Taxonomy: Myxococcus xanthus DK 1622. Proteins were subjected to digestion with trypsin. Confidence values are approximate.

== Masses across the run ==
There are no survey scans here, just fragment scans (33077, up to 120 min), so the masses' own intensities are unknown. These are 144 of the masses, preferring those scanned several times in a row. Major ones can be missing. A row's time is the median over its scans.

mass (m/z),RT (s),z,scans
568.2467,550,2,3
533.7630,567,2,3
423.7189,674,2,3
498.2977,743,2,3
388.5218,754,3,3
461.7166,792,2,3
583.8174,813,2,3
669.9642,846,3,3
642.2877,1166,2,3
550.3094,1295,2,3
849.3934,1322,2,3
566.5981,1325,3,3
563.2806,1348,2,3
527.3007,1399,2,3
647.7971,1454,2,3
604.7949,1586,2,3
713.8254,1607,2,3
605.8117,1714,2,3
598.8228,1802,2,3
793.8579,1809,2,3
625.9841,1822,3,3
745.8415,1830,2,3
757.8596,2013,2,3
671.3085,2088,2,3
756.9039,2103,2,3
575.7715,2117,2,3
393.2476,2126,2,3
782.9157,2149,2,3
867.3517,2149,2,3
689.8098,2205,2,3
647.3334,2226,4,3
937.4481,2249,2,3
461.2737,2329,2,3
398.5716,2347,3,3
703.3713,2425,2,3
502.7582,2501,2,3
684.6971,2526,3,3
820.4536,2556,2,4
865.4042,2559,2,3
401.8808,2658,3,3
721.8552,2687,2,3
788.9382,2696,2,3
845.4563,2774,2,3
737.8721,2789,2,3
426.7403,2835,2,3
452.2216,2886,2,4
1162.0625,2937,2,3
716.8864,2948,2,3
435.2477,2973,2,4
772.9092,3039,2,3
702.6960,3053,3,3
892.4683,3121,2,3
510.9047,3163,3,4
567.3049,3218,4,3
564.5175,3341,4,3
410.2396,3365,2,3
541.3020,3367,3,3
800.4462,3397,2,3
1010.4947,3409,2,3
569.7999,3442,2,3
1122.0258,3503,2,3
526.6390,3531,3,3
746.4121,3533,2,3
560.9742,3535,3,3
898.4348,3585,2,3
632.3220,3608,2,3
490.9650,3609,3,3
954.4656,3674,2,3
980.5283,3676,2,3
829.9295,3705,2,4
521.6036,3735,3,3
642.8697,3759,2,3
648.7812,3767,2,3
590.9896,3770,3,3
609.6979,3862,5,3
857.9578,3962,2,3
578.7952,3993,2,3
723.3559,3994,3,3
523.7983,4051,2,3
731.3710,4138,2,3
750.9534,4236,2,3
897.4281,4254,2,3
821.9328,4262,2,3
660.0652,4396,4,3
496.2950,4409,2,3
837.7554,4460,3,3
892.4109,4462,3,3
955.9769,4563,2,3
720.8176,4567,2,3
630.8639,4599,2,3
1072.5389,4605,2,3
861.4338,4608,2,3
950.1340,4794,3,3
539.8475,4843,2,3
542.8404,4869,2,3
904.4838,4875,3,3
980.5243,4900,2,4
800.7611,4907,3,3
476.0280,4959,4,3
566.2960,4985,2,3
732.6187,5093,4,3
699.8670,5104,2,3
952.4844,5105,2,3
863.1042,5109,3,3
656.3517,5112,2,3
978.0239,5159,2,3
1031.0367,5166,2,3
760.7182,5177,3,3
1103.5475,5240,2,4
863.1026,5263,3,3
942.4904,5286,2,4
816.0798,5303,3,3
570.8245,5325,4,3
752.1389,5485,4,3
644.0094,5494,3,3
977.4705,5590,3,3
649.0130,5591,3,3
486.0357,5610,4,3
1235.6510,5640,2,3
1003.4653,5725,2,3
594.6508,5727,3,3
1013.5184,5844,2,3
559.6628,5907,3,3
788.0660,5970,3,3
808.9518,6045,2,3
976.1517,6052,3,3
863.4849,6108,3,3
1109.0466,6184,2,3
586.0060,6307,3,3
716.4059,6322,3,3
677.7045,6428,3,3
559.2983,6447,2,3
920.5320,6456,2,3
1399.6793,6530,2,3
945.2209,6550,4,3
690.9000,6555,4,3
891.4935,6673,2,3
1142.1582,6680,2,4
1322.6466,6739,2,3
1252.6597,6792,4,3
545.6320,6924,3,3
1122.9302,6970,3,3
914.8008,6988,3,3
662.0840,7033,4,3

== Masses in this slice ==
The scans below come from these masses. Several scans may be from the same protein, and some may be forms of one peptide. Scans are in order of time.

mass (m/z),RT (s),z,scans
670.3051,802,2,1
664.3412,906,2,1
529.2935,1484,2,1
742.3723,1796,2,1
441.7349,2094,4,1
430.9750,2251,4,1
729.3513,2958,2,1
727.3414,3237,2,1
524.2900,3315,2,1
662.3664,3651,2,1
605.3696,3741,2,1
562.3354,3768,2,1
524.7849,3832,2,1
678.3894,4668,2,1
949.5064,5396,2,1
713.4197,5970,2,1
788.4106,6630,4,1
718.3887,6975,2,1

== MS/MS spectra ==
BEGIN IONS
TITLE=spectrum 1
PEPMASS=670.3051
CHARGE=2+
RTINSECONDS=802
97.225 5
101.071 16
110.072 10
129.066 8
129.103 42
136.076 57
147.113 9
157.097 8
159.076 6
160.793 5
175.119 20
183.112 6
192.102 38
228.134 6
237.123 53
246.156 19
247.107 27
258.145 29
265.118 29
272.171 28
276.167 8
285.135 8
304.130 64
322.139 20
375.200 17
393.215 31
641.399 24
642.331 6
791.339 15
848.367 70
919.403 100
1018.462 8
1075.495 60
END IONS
Suggested sequence: YTGVAGC[Carbamidomethyl]QQEAR
Match probability: 0.99
Source protein: 5`-nucleotidase family protein (MXAN_5325, Q1D1J8)
Interpreted peaks: {"101.071": "immonium Q", "129.066": "internal AG", "129.103": "internal GV-CO", "136.076": "immonium Y", "157.097": "internal GV", "159.076": "internal TG", "175.119": "y1", "228.134": "internal GVA", "237.123": "a2", "246.156": "y2", "247.107": "b2-H2O", "258.145": "internal TGV", "265.118": "b2", "304.130": "b3-H2O", "322.139": "b3", "375.200": "y3", "791.339": "y6", "848.367": "y7", "919.403": "y8", "1075.495": "y10"}

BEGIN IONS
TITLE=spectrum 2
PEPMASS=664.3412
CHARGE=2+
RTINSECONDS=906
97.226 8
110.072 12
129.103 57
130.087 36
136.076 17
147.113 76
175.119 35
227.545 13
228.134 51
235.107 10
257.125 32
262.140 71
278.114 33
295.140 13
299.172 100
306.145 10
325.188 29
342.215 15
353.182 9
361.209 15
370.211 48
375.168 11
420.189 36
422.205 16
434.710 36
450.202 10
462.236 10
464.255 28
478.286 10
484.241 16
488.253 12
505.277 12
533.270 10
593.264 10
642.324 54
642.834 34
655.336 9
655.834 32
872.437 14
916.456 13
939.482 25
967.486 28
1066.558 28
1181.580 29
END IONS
Suggested sequence: TPGRPGAAC[Carbamidomethyl]VVDK
Match probability: 0.90
Source protein: GutQ protein (gutQ, Q1CZW3)
Interpreted peaks: {"129.103": "y1-H2O", "130.087": "y1-NH3", "147.113": "y1", "228.134": "a3", "262.140": "y2", "361.209": "y3", "434.710": "b9++", "484.241": "b10++", "655.336": "p-H2O++", "655.834": "p-NH3++", "916.456": "y9", "939.482": "a10", "967.486": "b10", "1066.558": "b11", "1181.580": "b12"}

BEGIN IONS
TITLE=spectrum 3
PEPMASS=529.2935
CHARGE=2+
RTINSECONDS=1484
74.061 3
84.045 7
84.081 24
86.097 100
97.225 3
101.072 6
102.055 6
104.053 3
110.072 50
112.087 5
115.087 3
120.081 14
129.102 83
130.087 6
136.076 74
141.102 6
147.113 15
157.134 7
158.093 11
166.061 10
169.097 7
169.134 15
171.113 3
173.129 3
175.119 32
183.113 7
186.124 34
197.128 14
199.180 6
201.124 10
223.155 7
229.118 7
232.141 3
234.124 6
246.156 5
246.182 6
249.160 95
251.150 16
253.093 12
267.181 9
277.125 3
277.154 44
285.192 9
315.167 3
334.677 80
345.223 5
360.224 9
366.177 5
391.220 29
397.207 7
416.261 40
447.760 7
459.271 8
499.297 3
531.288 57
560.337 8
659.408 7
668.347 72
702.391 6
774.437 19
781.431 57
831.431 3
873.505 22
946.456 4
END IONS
Suggested sequence: YIIHDAVAR
Match probability: 0.99
Source protein: Stress response protein (MXAN_5827, Q1D059)
Interpreted peaks: {"86.097": "immonium L/I", "110.072": "immonium H", "112.087": "immonium R-NH3", "136.076": "immonium Y", "158.093": "y1-NH3", "171.113": "internal AV", "175.119": "y1", "223.155": "internal IH-CO", "246.156": "y2", "249.160": "a2", "251.150": "internal IH", "253.093": "internal HD", "277.154": "b2", "334.677": "y6++", "345.223": "y3", "366.177": "internal IHD", "391.220": "y7++", "416.261": "y4", "447.760": "y8++", "531.288": "y5", "668.347": "y6", "781.431": "y7"}
Further peaks fit a co-eluting peptide: GKVDVTVNVK/2 at m/z 529.81, with y1 147.113, b2 186.124, y2 246.182, b3 285.192, y3 360.224, y5 560.337, y6 659.408, y7 774.437, y8 873.505

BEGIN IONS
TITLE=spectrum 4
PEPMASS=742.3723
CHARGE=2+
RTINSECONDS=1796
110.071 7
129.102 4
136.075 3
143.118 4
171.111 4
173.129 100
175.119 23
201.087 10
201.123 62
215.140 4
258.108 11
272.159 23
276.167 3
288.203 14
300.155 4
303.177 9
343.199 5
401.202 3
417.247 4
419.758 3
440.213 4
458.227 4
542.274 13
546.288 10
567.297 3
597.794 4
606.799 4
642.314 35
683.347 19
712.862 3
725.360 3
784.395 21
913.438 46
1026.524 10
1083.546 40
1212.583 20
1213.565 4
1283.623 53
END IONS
Suggested sequence: TVAEGIETHEELR
Match probability: 0.99
Source protein: EAL domain protein (MXAN_2424, Q1D9M9)
Interpreted peaks: {"110.071": "immonium H", "143.118": "internal VA-CO", "171.111": "internal VA", "173.129": "a2", "175.119": "y1", "201.087": "internal AE", "201.123": "b2", "258.108": "internal AEG", "272.159": "b3", "288.203": "y2", "300.155": "internal VAE", "401.202": "b4", "417.247": "y3", "440.213": "b5-H2O", "458.227": "b5", "542.274": "y9++", "546.288": "y4", "597.794": "y10-H2O++", "606.799": "y10++", "642.314": "y11++", "683.347": "y5", "784.395": "y6", "913.438": "y7", "1026.524": "y8", "1083.546": "y9", "1212.583": "y10", "1283.623": "y11"}

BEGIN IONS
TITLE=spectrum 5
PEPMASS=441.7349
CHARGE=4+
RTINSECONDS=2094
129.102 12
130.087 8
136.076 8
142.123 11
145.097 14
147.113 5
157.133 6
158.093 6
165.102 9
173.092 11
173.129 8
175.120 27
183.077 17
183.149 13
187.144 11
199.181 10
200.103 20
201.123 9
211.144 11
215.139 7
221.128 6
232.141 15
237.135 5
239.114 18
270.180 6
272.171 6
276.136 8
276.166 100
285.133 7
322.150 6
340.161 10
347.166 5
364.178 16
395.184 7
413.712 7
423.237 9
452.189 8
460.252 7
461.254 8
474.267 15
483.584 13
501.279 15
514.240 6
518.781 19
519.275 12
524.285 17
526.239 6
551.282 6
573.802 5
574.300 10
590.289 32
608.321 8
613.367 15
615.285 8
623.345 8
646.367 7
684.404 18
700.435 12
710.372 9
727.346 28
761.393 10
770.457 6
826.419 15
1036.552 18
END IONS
Suggested sequence: LTTHFQPIVHAQDTR
Match probability: 0.99
Source protein: EAL domain protein (MXAN_2424, Q1D9M9)
Interpreted peaks: {"158.093": "y1-NH3", "175.120": "y1", "183.149": "internal PI-CO", "187.144": "a2", "200.103": "internal AQ", "211.144": "internal PI", "215.139": "b2", "237.135": "internal VH", "239.114": "internal TH", "276.136": "internal FQ", "276.166": "y2", "285.133": "internal HF", "322.150": "internal TTH-H2O", "340.161": "internal TTH", "364.178": "y6++", "413.712": "y7++", "452.189": "internal HAQD", "483.584": "y12+++", "514.240": "internal THFQ", "518.781": "y9++", "573.802": "y10-H2O++", "574.300": "y10-NH3++", "590.289": "y5", "623.345": "b11++", "646.367": "internal PIVHAQ", "727.346": "y6", "826.419": "y7", "1036.552": "y9"}

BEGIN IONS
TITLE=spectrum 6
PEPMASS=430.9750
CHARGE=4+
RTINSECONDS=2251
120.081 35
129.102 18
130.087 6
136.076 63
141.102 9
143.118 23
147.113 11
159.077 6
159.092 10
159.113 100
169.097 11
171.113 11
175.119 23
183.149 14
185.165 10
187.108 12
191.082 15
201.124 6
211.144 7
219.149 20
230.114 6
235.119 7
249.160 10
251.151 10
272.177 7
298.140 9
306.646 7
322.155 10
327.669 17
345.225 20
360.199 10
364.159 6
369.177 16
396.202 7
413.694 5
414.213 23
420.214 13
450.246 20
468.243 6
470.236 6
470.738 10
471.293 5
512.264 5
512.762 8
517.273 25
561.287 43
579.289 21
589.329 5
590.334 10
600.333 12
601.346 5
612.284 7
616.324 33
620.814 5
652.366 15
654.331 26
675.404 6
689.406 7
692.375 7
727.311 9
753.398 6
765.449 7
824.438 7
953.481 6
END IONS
Suggested sequence: SVYLHPAEAVHGDLGR
Match probability: 0.99
Source protein: GutQ protein (gutQ, Q1CZW3)
Interpreted peaks: {"136.076": "immonium Y", "143.118": "internal AV-CO", "159.113": "a2", "169.097": "b2-H2O", "171.113": "internal AV", "175.119": "y1", "187.108": "b2", "235.119": "internal HP", "251.151": "internal LH", "298.140": "internal PAE", "327.669": "y6++", "345.225": "y3", "369.177": "internal PAEA", "414.213": "internal YLH", "420.214": "y12+++", "468.243": "y9-H2O++", "512.264": "y14+++", "512.762": "y10++", "517.273": "y5", "561.287": "y11++", "620.814": "y12-H2O++", "654.331": "y6", "753.398": "y7", "824.438": "y8", "953.481": "y9"}

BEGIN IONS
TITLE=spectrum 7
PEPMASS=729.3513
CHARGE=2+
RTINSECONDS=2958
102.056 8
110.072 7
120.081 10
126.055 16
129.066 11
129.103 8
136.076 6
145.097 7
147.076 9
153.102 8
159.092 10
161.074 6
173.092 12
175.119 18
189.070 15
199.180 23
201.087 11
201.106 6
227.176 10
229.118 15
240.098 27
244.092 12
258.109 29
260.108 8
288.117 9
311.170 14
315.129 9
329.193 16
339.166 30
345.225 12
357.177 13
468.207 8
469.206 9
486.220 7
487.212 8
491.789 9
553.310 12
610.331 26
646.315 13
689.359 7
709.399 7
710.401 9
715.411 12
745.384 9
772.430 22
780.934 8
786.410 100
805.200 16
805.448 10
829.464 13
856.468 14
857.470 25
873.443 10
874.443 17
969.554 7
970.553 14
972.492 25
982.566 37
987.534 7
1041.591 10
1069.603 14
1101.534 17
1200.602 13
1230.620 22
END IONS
Suggested sequence: EQVEWPGTADAVR
Match probability: 0.99
Source protein: DinB-like domain-containing protein (MXAN_1647, Q1DBS4)
Interpreted peaks: {"102.056": "a1", "159.092": "immonium W", "175.119": "y1", "240.098": "b2-H2O", "258.109": "b2", "339.166": "b3-H2O", "345.225": "y3", "357.177": "b3", "468.207": "b4-H2O", "486.220": "b4", "689.359": "y7", "786.410": "y8", "972.492": "y9", "1101.534": "y10", "1200.602": "y11"}
Further peaks fit a co-eluting peptide: TADQAIFVGPPPSR/2 at m/z 728.38, with b2 173.092, b3 288.117, b5 487.212, y5 553.310, y6 610.331, y7 709.399, y8 856.468, y9 969.554

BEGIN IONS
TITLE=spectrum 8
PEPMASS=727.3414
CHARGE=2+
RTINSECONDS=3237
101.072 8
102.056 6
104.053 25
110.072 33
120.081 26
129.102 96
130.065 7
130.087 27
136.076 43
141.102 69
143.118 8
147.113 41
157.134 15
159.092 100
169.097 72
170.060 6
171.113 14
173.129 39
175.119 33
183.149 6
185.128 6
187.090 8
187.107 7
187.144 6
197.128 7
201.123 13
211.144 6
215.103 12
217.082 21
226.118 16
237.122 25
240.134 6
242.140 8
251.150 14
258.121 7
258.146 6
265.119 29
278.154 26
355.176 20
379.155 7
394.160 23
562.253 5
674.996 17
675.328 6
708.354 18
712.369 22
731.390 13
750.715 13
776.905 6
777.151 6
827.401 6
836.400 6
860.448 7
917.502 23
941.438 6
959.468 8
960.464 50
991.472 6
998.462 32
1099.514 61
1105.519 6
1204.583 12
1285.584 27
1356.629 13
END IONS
Suggested sequence: PAWTGNDGTYLMK
Match probability: 0.99
Source protein: 5`-nucleotidase family protein (MXAN_5325, Q1D1J8)
Interpreted peaks: {"104.053": "immonium M", "129.102": "y1-H2O", "130.087": "y1-NH3", "136.076": "immonium Y", "141.102": "a2", "147.113": "y1", "159.092": "immonium W", "169.097": "b2", "237.122": "internal TY-CO", "265.119": "internal TY", "278.154": "y2", "355.176": "b3", "712.369": "y6", "827.401": "y7", "941.438": "y8", "998.462": "y9", "1099.514": "y10", "1285.584": "y11", "1356.629": "y12"}

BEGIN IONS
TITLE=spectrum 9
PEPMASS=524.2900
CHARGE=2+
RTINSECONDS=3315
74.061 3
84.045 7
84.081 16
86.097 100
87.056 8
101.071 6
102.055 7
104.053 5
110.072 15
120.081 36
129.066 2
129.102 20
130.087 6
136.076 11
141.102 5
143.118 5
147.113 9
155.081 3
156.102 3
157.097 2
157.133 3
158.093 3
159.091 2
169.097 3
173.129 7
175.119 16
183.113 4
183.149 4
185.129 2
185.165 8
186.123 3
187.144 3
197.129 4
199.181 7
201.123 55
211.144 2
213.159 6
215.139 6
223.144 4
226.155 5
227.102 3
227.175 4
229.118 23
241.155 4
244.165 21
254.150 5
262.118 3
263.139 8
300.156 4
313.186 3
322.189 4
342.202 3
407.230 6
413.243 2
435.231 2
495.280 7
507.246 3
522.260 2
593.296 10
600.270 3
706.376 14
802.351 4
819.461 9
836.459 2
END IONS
Suggested sequence: DIILADYPK
Match probability: 0.99
Source protein: Stress response protein (MXAN_5827, Q1D059)
Interpreted peaks: {"84.081": "immonium K-NH3", "86.097": "immonium L/I", "129.102": "y1-H2O", "130.087": "y1-NH3", "136.076": "immonium Y", "147.113": "y1", "157.133": "internal LA-CO", "185.129": "internal LA", "199.181": "internal II-CO", "201.123": "a2", "226.155": "y2-H2O", "227.175": "internal II", "229.118": "b2", "244.165": "y2", "300.156": "internal LAD", "342.202": "b3", "407.230": "y3", "522.260": "y4", "593.296": "y5", "706.376": "y6", "819.461": "y7"}

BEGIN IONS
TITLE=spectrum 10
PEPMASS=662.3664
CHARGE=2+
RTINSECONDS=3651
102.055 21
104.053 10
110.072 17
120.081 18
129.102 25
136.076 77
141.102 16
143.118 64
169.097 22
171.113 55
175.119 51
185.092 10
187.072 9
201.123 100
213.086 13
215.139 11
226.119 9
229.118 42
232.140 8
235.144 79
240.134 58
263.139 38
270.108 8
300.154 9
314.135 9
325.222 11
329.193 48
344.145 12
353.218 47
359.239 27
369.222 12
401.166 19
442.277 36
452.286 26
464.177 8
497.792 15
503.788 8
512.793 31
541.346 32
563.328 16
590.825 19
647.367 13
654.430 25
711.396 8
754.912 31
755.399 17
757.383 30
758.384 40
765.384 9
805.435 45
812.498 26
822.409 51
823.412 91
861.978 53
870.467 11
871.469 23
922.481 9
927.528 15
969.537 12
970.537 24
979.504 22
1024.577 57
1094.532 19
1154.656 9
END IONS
Suggested sequence: GLEPDGTLVLPGR
Match probability: 0.99
Source protein: EAL domain protein (MXAN_2424, Q1D9M9)
Interpreted peaks: {"102.055": "immonium E", "143.118": "a2", "171.113": "b2", "175.119": "y1", "232.140": "y2", "270.108": "internal PDG", "300.154": "b3", "329.193": "y3", "442.277": "y4", "503.788": "y10-H2O++", "512.793": "y10++", "541.346": "y5", "654.430": "y6", "765.384": "b8-H2O", "812.498": "y8", "927.528": "y9", "1024.577": "y10"}

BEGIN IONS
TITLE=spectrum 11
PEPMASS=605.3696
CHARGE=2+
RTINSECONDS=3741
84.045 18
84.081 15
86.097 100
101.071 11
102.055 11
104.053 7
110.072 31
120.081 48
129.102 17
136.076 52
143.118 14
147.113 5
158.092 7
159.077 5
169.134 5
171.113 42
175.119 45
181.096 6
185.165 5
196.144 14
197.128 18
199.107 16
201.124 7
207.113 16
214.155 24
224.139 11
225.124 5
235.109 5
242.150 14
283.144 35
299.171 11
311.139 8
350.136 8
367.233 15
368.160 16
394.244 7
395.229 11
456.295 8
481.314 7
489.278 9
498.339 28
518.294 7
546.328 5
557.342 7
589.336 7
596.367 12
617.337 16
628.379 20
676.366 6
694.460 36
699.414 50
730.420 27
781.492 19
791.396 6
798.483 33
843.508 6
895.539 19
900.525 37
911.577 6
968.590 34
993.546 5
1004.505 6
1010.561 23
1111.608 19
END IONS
Suggested sequence: QLGLVAATPLAR
Match probability: 0.99
Source protein: 5`-nucleotidase family protein (MXAN_5325, Q1D1J8)
Interpreted peaks: {"84.045": "immonium Q-NH3", "86.097": "immonium L/I", "101.071": "a1", "158.092": "y1-NH3", "175.119": "y1", "214.155": "a2", "224.139": "b2-H2O", "225.124": "b2-NH3", "242.150": "b2", "299.171": "b3", "394.244": "b4-H2O", "395.229": "b4-NH3", "456.295": "y4", "557.342": "y5", "596.367": "p-H2O++", "628.379": "y6", "699.414": "y7", "798.483": "y8", "911.577": "y9", "968.590": "y10"}
Further peaks fit a co-eluting peptide: YFGLLQSQVR/2 at m/z 605.83, with b2 311.139, b3 368.160, y4 489.278, y5 617.337, y6 730.420, y7 843.508, y8 900.525

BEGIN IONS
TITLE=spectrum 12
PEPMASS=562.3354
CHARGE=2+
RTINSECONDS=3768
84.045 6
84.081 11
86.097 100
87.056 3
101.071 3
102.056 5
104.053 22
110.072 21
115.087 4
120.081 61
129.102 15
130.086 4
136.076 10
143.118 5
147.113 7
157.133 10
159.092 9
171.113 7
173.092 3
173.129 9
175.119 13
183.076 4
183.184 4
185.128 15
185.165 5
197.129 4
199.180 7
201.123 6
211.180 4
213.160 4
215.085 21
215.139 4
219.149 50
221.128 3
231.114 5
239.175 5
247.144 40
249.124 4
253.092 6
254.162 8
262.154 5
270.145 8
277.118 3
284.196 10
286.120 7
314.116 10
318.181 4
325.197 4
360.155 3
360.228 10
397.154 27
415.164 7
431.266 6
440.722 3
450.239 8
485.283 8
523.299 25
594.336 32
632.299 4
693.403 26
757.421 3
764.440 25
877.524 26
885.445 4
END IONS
Suggested sequence: FVLAVAPRPPG
Match probability: 0.99
Source protein: DinB-like domain-containing protein (MXAN_1647, Q1DBS4)
Interpreted peaks: {"86.097": "immonium L/I", "120.081": "immonium F", "143.118": "internal AV-CO", "157.133": "internal LA-CO", "171.113": "internal AV", "173.092": "y2", "185.128": "internal LA", "185.165": "internal VL-CO", "213.160": "internal VL", "219.149": "a2", "247.144": "b2", "254.162": "internal PR", "262.154": "y5++", "270.145": "y3", "284.196": "internal VLA", "325.197": "internal APR", "360.228": "b3", "431.266": "b4", "523.299": "y5", "594.336": "y6", "693.403": "y7", "764.440": "y8", "877.524": "y9"}

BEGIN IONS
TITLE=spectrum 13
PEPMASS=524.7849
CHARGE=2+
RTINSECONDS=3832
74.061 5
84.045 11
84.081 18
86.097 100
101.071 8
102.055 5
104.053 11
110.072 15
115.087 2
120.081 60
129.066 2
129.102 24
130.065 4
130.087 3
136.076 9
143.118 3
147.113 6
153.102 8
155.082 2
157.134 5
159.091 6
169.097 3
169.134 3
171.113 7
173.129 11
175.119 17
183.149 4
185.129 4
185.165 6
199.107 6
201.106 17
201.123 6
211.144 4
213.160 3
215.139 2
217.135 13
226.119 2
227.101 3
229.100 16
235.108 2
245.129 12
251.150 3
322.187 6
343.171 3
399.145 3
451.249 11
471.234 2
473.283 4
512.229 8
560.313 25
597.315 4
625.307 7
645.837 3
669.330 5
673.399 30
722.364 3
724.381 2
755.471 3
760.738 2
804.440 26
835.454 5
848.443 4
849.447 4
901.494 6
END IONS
Suggested sequence: FPMLSANLR
Match probability: 0.99
Source protein: 5`-nucleotidase family protein (MXAN_5325, Q1D1J8)
Interpreted peaks: {"86.097": "immonium L/I", "104.053": "immonium M", "120.081": "immonium F", "173.129": "internal LS-CO", "175.119": "y1", "201.106": "internal PM-CO", "201.123": "internal LS", "217.135": "a2", "229.100": "internal PM", "245.129": "b2", "451.249": "y8++", "473.283": "y4", "560.313": "y5", "673.399": "y6", "804.440": "y7", "901.494": "y8"}

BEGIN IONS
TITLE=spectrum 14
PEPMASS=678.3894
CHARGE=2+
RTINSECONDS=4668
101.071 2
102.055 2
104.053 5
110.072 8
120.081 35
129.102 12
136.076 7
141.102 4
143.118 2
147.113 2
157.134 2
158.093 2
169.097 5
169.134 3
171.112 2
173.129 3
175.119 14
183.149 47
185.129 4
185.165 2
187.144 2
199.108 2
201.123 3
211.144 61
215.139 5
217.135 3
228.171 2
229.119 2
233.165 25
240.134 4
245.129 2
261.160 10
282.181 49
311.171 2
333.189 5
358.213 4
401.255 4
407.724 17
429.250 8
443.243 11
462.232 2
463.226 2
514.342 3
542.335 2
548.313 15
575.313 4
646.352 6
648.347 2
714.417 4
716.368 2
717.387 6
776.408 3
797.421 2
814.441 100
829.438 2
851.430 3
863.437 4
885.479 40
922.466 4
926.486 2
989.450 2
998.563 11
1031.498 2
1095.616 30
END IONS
Suggested sequence: FLPLAPAALEASR
Match probability: 0.99
Source protein: 5`-nucleotidase family protein (MXAN_5325, Q1D1J8)
Interpreted peaks: {"102.055": "immonium E", "120.081": "immonium F", "141.102": "internal AP-CO", "157.134": "internal LA-CO", "158.093": "y1-NH3", "169.097": "internal AP", "175.119": "y1", "183.149": "internal LP-CO", "185.129": "internal LA", "211.144": "internal LP", "233.165": "a2", "240.134": "internal APA", "261.160": "b2", "282.181": "internal PLA", "311.171": "internal APAA", "333.189": "y3", "358.213": "b3", "407.724": "y8++", "443.243": "y9++", "462.232": "y4", "514.342": "a5", "542.335": "b5", "548.313": "y11++", "575.313": "y5", "646.352": "y6", "717.387": "y7", "797.421": "y8-NH3", "814.441": "y8", "885.479": "y9", "998.563": "y10", "1095.616": "y11"}

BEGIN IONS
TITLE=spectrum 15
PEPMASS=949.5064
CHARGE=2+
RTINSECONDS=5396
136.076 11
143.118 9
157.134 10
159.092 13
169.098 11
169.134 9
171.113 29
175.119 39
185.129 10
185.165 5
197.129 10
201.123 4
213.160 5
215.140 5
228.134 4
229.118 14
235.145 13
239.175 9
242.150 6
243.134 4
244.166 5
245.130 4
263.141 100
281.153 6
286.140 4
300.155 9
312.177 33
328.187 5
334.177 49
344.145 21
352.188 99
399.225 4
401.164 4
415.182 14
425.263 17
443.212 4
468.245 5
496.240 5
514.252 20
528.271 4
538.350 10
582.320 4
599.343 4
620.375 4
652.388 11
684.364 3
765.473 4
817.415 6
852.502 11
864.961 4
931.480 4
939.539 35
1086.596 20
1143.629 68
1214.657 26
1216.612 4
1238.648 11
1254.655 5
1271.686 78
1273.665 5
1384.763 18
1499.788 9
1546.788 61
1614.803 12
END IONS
Suggested sequence: VALDDLGAGFSSLNLIHR
Match probability: 0.99
Source protein: EAL domain protein (MXAN_2424, Q1D9M9)
Interpreted peaks: {"143.118": "a2", "157.134": "internal AL-CO", "171.113": "b2", "175.119": "y1", "185.129": "internal AL", "201.123": "internal SL", "228.134": "internal LN", "229.118": "internal LD", "242.150": "internal LGA", "286.140": "internal DLG", "300.155": "internal ALD", "312.177": "y2", "344.145": "internal LDD", "399.225": "b4", "401.164": "internal DDLG", "415.182": "internal ALDD", "425.263": "y3", "496.240": "b5-H2O", "514.252": "b5", "538.350": "y4", "652.388": "y5", "684.364": "b7", "765.473": "y6", "852.502": "y7", "939.539": "y8", "1086.596": "y9", "1143.629": "y10", "1214.657": "y11", "1254.655": "y12-NH3", "1271.686": "y12", "1384.763": "y13", "1499.788": "y14", "1614.803": "y15"}

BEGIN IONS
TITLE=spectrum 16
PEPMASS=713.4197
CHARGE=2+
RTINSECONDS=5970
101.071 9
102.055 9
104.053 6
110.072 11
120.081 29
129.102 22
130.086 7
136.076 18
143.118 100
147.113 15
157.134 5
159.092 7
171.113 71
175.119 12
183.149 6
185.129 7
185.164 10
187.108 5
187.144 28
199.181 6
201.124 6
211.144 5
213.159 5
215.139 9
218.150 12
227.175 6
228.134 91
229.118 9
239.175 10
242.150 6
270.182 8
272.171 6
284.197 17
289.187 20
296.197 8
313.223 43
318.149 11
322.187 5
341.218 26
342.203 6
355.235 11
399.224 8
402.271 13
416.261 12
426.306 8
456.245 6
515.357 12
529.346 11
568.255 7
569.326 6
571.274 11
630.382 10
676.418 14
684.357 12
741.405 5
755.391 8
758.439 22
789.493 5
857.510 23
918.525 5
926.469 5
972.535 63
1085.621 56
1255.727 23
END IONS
Suggested sequence: AVGLLDVQDLLAAK
Match probability: 0.99
Source protein: GutQ protein (gutQ, Q1CZW3)
Interpreted peaks: {"101.071": "immonium Q", "129.102": "y1-H2O", "130.086": "y1-NH3", "143.118": "a2", "147.113": "y1", "157.134": "internal LA-CO", "171.113": "b2", "185.129": "internal LA", "199.181": "internal LL-CO", "201.124": "y2-NH3", "218.150": "y2", "227.175": "internal LL", "228.134": "b3", "229.118": "internal LD", "270.182": "internal VGL", "284.197": "internal GLL", "289.187": "y3", "313.223": "a4", "341.218": "b4", "342.203": "internal LLD", "399.224": "internal GLLD", "402.271": "y4", "456.245": "internal LDVQ", "515.357": "y5", "569.326": "b6", "630.382": "y6", "758.439": "y7", "857.510": "y8", "972.535": "y9", "1085.621": "y10", "1255.727": "y12"}

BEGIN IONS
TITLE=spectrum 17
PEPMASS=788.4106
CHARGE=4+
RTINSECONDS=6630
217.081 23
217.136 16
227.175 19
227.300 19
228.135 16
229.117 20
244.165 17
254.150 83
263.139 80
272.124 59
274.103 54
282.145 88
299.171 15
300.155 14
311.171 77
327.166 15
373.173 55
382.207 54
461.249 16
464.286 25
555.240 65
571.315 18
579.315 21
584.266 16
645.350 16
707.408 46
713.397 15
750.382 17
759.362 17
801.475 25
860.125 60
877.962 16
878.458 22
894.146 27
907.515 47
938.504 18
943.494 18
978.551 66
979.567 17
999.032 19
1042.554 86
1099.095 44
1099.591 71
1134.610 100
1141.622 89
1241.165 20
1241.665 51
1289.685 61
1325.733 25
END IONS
Suggested sequence: EAVGDTPNVALSEIADKDAIYASIKDFLGK
Match probability: 0.99
Source protein: Stress response protein (MXAN_5827, Q1D059)
Interpreted peaks: {"217.081": "internal DT", "228.135": "internal AVG", "272.124": "internal VGD", "274.103": "internal GDT", "282.145": "b3-H2O", "300.155": "b3", "311.171": "internal PNV", "373.173": "internal VGDT", "382.207": "internal PNVA", "464.286": "y4", "555.240": "b6-H2O", "571.315": "y10++", "579.315": "y5", "707.408": "y6", "860.125": "y24+++", "877.962": "y16++", "878.458": "y16++ isotope", "907.515": "y8", "978.551": "y9", "999.032": "y18++", "1042.554": "y19++", "1099.095": "y20++", "1099.591": "y20++ isotope", "1134.610": "y21++", "1141.622": "y10", "1241.165": "y23++", "1241.665": "y23++ isotope", "1289.685": "y24++", "1325.733": "y12"}

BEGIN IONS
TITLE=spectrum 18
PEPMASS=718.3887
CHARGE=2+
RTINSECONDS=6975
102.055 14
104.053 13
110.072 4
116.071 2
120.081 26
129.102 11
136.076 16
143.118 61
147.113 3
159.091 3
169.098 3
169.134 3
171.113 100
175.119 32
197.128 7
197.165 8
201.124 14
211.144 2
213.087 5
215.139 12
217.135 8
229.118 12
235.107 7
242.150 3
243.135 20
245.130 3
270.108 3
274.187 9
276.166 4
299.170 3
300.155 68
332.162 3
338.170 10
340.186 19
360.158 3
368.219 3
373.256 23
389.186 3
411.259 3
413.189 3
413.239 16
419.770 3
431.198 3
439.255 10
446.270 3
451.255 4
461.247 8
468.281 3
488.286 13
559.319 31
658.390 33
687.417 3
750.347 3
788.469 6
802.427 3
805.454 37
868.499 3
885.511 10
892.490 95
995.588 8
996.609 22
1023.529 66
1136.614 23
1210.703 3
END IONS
Suggested sequence: GLELMSFVADVVR
Match probability: 0.90
Source protein: Frataxin family protein (MXAN_5339, Q1D1I4)
Interpreted peaks: {"102.055": "immonium E", "104.053": "immonium M", "120.081": "immonium F", "143.118": "a2", "171.113": "b2", "175.119": "y1", "215.139": "internal LE-CO", "217.135": "internal LM-CO", "235.107": "internal SF", "243.135": "internal LE", "245.130": "internal LM", "274.187": "y2", "300.155": "b3", "332.162": "internal LMS", "373.256": "y3", "413.239": "b4", "488.286": "y4", "559.319": "y5", "658.390": "y6", "805.454": "y7", "892.490": "y8", "1023.529": "y9", "1136.614": "y10"}

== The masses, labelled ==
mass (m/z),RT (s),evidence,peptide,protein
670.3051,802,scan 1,YTGVAGC[Carbamidomethyl]QQEAR,5`-nucleotidase family protein (Q1D1J8)
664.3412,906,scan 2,TPGRPGAAC[Carbamidomethyl]VVDK,gutQ
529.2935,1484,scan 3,YIIHDAVAR,Stress response protein (Q1D059)
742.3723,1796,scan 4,TVAEGIETHEELR,EAL domain protein (Q1D9M9)
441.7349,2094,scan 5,LTTHFQPIVHAQDTR,EAL domain protein (Q1D9M9)
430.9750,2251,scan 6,SVYLHPAEAVHGDLGR,gutQ
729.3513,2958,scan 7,EQVEWPGTADAVR,DinB-like domain-containing protein (Q1DBS4)
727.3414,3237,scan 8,PAWTGNDGTYLMK,5`-nucleotidase family protein (Q1D1J8)
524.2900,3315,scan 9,DIILADYPK,Stress response protein (Q1D059)
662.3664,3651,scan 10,GLEPDGTLVLPGR,EAL domain protein (Q1D9M9)
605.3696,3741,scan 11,QLGLVAATPLAR,5`-nucleotidase family protein (Q1D1J8)
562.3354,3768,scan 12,FVLAVAPRPPG,DinB-like domain-containing protein (Q1DBS4)
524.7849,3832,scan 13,FPMLSANLR,5`-nucleotidase family protein (Q1D1J8)
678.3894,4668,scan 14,FLPLAPAALEASR,5`-nucleotidase family protein (Q1D1J8)
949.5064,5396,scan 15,VALDDLGAGFSSLNLIHR,EAL domain protein (Q1D9M9)
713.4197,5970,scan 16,AVGLLDVQDLLAAK,gutQ
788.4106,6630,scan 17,EAVGDTPNVALSEIADKDAIYASIKDFLGK,Stress response protein (Q1D059)
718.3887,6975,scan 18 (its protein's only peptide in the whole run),GLELMSFVADVVR,Frataxin family protein (Q1D1I4) (rests on one peptide)

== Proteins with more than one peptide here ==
- Scans 1, 8, 11, 13 and 14: 5 peptides of 5`-nucleotidase family protein (MXAN_5325, Q1D1J8). These scans cover residues 155-163, 171-183, 213-225, 392-403 and 584-595 of its 595 residues.
- Scans 2, 6 and 16: 3 peptides of GutQ protein (gutQ, Q1CZW3). These scans cover residues 100-115, 256-268 and 337-350 of its 352 residues.
- Scans 3, 9 and 17: 3 peptides of Stress response protein (MXAN_5827, Q1D059). These scans cover residues 236-244, 271-279 and 338-367 of its 369 residues.
- Scans 4, 5, 10 and 15: 4 peptides of EAL domain protein (MXAN_2424, Q1D9M9). These scans cover residues 39-53, 64-76, 174-191 and 231-243 of its 274 residues.
- Scans 7 and 12: 2 peptides of DinB-like domain-containing protein (MXAN_1647, Q1DBS4). These scans cover residues 95-107 and 167-177 of its 177 residues.